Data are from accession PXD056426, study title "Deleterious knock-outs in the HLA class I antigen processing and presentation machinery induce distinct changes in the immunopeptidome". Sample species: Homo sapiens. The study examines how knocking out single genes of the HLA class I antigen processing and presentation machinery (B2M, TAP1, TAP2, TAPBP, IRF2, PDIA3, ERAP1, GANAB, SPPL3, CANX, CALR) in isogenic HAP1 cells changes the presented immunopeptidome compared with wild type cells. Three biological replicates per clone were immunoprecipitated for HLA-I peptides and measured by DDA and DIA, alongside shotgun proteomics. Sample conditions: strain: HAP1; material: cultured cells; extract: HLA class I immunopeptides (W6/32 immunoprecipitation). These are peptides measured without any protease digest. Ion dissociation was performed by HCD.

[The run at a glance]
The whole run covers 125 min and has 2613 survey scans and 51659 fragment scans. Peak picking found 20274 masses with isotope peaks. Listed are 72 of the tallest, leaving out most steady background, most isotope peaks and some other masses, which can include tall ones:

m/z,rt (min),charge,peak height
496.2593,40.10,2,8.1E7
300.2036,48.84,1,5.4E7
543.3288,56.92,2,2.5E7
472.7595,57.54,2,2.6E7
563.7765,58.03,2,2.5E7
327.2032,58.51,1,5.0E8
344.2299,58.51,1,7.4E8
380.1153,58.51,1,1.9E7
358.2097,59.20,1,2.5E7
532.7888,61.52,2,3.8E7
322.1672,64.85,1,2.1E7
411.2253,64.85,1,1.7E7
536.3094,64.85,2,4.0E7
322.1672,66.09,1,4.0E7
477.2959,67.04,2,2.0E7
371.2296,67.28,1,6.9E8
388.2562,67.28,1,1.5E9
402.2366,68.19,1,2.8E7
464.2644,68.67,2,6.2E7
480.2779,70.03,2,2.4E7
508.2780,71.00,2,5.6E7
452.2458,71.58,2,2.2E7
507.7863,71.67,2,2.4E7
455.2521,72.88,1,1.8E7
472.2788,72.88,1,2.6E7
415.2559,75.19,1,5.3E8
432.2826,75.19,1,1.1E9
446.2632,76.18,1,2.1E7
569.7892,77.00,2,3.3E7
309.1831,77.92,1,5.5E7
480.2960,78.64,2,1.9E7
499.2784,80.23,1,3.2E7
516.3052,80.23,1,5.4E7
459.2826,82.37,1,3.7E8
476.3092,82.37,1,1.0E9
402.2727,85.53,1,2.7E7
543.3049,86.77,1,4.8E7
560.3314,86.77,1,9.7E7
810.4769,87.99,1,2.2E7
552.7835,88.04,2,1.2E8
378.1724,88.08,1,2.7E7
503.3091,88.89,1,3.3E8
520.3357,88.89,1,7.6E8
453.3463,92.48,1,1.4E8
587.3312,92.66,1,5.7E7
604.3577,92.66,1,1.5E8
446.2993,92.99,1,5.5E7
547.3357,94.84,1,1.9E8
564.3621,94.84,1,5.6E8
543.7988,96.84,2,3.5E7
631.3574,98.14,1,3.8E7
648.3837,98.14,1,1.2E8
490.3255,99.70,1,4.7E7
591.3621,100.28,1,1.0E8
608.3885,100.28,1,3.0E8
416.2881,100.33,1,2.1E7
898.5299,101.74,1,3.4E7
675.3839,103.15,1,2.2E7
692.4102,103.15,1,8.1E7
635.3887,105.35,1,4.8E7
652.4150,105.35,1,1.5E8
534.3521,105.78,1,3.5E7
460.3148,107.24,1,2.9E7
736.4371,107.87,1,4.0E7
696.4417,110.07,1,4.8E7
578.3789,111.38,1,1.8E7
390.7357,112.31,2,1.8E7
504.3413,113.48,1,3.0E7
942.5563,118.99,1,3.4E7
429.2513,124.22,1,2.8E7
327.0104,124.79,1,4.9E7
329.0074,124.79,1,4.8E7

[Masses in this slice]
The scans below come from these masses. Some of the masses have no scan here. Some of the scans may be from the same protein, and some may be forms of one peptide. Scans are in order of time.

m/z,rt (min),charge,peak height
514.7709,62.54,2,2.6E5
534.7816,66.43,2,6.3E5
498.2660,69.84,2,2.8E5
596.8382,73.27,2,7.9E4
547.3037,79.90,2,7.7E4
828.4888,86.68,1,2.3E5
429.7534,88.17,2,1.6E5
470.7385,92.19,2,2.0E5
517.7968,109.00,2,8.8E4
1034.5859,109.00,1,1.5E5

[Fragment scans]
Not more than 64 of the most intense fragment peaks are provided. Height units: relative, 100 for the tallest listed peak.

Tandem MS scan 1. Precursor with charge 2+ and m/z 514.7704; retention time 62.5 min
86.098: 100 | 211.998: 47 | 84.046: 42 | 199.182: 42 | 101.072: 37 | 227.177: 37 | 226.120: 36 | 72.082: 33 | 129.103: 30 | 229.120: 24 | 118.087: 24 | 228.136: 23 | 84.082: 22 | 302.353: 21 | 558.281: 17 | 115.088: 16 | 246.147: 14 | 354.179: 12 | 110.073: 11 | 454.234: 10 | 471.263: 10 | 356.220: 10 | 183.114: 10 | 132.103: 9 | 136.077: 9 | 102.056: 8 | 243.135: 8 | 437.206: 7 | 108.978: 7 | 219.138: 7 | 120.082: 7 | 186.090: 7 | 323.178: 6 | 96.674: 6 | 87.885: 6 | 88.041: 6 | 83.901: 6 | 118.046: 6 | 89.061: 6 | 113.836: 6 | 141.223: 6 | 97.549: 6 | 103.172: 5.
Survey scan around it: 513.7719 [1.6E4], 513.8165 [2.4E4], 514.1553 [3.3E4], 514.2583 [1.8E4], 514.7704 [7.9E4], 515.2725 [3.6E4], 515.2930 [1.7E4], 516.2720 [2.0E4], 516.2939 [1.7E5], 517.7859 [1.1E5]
Peptide call: ILESDPQQV
Posterior probability: 99%
Source protein: Coatomer subunit zeta-1 (COPZ1, P61923) (or a close relative)
What each peak is: Imm-L/I = 86.098; Imm-E-H2O = 84.046; a2+ = 199.182; Imm-Q = 101.072; b2+ = 227.177; int PQ = 226.120; Imm-V = 72.082; y2-NH3+ = 229.120; y1+ = 118.087; y2-H2O+ = 228.136; b5+ = 558.281; y2+ = 246.147; int PQQ = 354.179; y4-NH3+ = 454.234; y4+ = 471.263; b3+ = 356.220; Imm-E = 102.056; int LE = 243.135; Imm-D = 88.041

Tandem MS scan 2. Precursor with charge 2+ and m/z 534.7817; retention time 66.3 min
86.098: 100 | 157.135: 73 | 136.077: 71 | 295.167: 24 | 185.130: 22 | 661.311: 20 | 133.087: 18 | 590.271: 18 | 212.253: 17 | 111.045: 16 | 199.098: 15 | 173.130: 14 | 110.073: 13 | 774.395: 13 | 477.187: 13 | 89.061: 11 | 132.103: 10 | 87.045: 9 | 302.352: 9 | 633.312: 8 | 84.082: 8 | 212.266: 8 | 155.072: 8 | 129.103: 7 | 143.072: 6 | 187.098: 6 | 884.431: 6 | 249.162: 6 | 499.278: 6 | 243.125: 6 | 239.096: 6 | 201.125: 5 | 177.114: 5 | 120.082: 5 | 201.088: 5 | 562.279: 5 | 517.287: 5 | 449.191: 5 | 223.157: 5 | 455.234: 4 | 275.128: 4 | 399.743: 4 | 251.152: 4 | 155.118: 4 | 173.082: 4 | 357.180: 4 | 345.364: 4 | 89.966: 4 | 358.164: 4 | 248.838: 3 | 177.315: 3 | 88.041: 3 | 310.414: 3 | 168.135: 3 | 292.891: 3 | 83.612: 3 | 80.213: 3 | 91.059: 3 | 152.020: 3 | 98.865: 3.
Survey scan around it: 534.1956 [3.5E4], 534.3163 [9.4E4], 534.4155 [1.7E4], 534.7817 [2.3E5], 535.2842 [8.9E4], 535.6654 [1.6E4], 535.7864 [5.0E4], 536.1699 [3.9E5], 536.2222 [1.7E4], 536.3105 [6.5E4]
Peptide call: ALSDHHIYL
Posterior probability: 80%
Source protein: Fructose-bisphosphate aldolase A (ALDOA, P04075), if the peptide is right
What each peak is: Imm-L/I = 86.098; a2+ = 157.135; Imm-Y = 136.077; y2+ = 295.167; b2+ = 185.130; b6+ = 661.311; int LS-CO = 173.130; Imm-H = 110.073; b7+ = 774.395; int SDHH = 477.187; y1+ = 132.103; a6+ = 633.312; y7+ = 884.431; int LS = 201.125; int HI-CO = 223.157; int HH = 275.128; int HI = 251.152; Imm-D = 88.041

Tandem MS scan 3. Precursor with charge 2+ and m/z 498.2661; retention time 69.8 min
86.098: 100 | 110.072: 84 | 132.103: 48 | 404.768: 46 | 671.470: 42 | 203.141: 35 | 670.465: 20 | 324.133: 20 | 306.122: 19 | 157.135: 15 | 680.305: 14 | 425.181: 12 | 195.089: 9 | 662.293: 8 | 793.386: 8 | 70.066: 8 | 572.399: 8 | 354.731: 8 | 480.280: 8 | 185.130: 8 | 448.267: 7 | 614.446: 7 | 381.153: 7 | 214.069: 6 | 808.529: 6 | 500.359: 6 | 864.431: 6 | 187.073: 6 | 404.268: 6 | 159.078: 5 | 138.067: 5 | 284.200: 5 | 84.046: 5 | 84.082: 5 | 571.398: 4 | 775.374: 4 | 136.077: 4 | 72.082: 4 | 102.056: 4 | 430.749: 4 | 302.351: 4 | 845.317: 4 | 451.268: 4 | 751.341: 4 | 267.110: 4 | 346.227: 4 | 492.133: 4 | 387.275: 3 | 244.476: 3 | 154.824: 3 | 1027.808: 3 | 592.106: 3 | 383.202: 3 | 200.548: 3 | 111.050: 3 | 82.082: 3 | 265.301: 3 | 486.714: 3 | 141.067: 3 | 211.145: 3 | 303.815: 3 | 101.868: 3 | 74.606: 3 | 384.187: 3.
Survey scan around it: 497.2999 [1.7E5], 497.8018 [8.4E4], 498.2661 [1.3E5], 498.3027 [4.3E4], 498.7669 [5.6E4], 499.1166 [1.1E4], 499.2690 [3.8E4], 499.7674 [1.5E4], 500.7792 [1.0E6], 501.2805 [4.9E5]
Peptide call: GEHTPSALAI
Posterior probability: 95%
Source protein: Fructose-bisphosphate aldolase A (ALDOA, P04075)
What each peak is: Imm-L/I = 86.098; Imm-H = 110.072; y1+ = 132.103; y2+ = 203.141; b3+ = 324.133; b3-H2O+ = 306.122; b7+ = 680.305; b4+ = 425.181; b7-H2O+ = 662.293; b8+ = 793.386; Imm-P = 70.066; y2-H2O+ = 185.130; b9+ = 864.431; b2+ = 187.073; a2+ = 159.078; Imm-E-H2O = 84.046; b8-H2O+ = 775.374; Imm-E = 102.056; int EH = 267.110

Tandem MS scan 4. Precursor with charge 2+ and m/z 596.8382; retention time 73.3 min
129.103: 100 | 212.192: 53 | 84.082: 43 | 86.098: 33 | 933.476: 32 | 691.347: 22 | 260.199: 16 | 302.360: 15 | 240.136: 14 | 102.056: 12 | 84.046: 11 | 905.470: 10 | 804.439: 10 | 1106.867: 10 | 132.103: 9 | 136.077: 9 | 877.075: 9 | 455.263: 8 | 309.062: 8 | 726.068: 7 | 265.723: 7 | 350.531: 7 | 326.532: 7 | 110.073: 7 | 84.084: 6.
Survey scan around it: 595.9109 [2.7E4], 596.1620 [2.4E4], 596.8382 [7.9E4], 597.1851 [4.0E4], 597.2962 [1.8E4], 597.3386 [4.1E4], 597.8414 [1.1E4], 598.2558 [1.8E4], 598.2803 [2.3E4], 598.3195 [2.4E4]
Peptide call: not identified

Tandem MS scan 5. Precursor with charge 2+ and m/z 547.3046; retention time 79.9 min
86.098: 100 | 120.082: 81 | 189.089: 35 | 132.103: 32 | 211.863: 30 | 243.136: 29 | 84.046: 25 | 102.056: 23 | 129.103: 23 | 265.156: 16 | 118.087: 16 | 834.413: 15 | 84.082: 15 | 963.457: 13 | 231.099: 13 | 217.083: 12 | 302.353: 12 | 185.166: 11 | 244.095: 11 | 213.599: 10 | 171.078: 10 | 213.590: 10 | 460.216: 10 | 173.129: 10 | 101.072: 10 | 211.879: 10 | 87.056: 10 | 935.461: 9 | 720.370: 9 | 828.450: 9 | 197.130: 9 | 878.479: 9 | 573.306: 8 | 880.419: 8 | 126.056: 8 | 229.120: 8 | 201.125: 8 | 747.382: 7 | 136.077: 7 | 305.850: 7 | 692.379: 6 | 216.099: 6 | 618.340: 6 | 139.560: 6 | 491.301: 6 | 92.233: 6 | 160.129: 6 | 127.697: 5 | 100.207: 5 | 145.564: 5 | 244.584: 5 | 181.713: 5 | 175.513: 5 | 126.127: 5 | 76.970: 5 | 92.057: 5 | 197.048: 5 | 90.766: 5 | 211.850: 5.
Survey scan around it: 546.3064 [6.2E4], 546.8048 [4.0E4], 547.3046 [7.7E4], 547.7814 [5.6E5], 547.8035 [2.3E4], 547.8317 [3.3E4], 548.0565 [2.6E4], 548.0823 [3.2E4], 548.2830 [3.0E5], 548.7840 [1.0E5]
Peptide call: TEMKKESKL
Posterior probability: 98%
Source protein: Replication factor C subunit 1 (RFC1, P35251)
What each peak is: Imm-L/I = 86.098; y1+ = 132.103; Imm-E-H2O = 84.046; Imm-E = 102.056; b7+ = 834.413; Imm-K-NH3 = 84.082; b2+ = 231.099; b6+ = 747.382; b5+ = 618.340

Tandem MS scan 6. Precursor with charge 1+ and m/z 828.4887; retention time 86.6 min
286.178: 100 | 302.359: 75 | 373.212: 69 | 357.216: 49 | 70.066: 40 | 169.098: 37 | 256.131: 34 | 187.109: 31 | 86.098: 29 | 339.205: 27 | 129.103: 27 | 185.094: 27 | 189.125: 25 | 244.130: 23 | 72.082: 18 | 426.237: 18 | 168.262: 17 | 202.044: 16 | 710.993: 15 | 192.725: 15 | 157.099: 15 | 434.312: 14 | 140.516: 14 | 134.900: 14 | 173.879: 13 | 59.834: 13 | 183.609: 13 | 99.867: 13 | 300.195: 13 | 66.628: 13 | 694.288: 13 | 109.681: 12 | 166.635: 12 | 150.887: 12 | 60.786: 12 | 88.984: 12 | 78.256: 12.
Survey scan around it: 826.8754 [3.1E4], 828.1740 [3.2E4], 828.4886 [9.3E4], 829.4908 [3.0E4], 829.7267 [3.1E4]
Peptide call: SVIGVSPAV
Posterior probability: 99%
Source protein: MAP kinase-activating death domain protein (MADD, Q8WXG6)
What each peak is: y3+ = 286.178; y4+ = 373.212; b4+ = 357.216; Imm-P = 70.066; int PA = 169.098; int SPA = 256.131; b2+ = 187.109; Imm-L/I = 86.098; b4-H2O+ = 339.205; int GV-CO = 129.103; int SP = 185.094; y2+ = 189.125; int GVS = 244.130; Imm-V = 72.082; int GV = 157.099; b3+ = 300.195

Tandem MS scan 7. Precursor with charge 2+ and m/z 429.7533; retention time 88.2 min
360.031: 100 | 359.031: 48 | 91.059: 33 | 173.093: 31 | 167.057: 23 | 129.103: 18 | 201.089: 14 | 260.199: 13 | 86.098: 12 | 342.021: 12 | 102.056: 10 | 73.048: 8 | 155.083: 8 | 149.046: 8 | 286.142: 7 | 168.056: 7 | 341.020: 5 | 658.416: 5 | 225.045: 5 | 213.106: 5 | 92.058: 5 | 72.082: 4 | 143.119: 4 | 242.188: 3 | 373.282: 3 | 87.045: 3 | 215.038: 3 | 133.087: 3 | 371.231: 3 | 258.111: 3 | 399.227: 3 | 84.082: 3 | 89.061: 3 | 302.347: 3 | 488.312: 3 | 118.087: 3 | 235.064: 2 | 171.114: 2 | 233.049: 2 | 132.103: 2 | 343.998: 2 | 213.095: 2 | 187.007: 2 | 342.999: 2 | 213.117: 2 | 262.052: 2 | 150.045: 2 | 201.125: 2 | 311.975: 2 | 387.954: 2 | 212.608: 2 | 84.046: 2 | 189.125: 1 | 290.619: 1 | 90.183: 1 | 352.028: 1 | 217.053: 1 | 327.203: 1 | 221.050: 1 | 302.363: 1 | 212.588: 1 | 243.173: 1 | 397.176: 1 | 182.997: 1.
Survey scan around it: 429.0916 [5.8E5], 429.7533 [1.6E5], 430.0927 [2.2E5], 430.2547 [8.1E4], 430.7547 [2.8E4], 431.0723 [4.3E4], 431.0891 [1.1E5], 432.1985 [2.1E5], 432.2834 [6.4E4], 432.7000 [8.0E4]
Peptide call: AEGLDIKL
Posterior probability: 99%
Source protein: Lysine-specific histone demethylase 1A (KDM1A, O60341)
What each peak is: a2+ = 173.093; b2+ = 201.089; y2+ = 260.199; Imm-L/I = 86.098; Imm-E = 102.056; y6+ = 658.416; y2-H2O+ = 242.188; y3+ = 373.282; b3+ = 258.111; Imm-K-NH3 = 84.082; y4+ = 488.312; y1+ = 132.103; Imm-E-H2O = 84.046; y2-NH3+ = 243.173

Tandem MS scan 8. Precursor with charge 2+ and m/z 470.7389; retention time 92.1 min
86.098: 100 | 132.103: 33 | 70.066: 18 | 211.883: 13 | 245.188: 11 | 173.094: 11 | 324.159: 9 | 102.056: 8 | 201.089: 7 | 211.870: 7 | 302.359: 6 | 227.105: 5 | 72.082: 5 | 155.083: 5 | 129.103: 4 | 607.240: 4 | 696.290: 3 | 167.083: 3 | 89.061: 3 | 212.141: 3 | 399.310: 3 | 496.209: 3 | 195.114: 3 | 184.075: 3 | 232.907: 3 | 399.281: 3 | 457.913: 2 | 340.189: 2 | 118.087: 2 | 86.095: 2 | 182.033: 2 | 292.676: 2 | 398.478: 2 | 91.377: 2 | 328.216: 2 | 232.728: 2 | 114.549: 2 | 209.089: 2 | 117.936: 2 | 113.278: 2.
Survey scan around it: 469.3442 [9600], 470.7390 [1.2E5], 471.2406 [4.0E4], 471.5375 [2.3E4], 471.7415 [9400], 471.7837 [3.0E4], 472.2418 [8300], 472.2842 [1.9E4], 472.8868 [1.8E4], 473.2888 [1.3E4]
Peptide call: not identified

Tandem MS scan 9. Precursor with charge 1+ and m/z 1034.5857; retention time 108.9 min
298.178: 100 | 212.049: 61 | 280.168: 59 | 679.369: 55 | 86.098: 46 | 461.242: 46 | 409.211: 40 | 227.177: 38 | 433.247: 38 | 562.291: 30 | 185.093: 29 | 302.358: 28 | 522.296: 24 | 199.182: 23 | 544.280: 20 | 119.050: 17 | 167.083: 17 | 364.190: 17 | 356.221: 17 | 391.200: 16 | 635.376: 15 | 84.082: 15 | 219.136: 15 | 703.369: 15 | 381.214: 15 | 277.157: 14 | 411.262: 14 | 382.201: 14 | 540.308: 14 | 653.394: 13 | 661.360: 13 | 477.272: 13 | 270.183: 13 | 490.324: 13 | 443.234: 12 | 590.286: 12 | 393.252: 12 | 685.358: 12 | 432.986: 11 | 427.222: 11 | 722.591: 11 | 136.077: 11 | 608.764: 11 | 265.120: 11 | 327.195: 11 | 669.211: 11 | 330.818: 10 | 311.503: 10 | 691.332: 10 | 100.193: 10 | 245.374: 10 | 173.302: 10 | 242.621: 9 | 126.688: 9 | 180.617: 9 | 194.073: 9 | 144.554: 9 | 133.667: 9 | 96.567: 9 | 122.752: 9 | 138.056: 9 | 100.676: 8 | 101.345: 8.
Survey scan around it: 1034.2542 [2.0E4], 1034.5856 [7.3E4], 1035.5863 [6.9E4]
Peptide call: ILEPSLYTV
Posterior probability: 99%
Source protein: Coatomer subunit zeta-1 (COPZ1, P61923)
What each peak is: int PSL = 298.178; int PSL-H2O = 280.168; y6+ = 679.369; Imm-L/I = 86.098; int PSLY = 461.242; b2+ = 227.177; int PSLYT = 562.291; b5-H2O+ = 522.296; a2+ = 199.182; y3-H2O+ = 364.190; b3+ = 356.221; b6-H2O+ = 635.376; y2+ = 219.136; y3+ = 382.201; b5+ = 540.308; b6+ = 653.394; y6-H2O+ = 661.360; y4-H2O+ = 477.272; int LEPS = 427.222; Imm-Y = 136.077

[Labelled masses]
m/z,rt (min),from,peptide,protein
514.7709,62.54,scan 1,ILESDPQQV,COPZ1 (or a close relative)
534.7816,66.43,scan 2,ALSDHHIYL (uncertain),"ALDOA, if the peptide is right"
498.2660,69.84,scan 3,GEHTPSALAI,ALDOA
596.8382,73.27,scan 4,not assigned,-
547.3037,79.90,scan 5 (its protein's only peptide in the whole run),TEMKKESKL,RFC1 (rests on one peptide)
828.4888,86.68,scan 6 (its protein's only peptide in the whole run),SVIGVSPAV,MADD (rests on one peptide)
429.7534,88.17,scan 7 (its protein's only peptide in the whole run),AEGLDIKL,KDM1A (rests on one peptide)
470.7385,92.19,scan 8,not assigned,-
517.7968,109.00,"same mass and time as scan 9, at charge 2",ILEPSLYTV,COPZ1
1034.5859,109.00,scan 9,ILEPSLYTV,COPZ1

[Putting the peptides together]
- Scans 1 and 9: 2 peptides of Coatomer subunit zeta-1 (COPZ1, P61923). These scans cover residues 5-13 and 134-142 of its 177 residues. 1 of the peptides could also come from a close relative.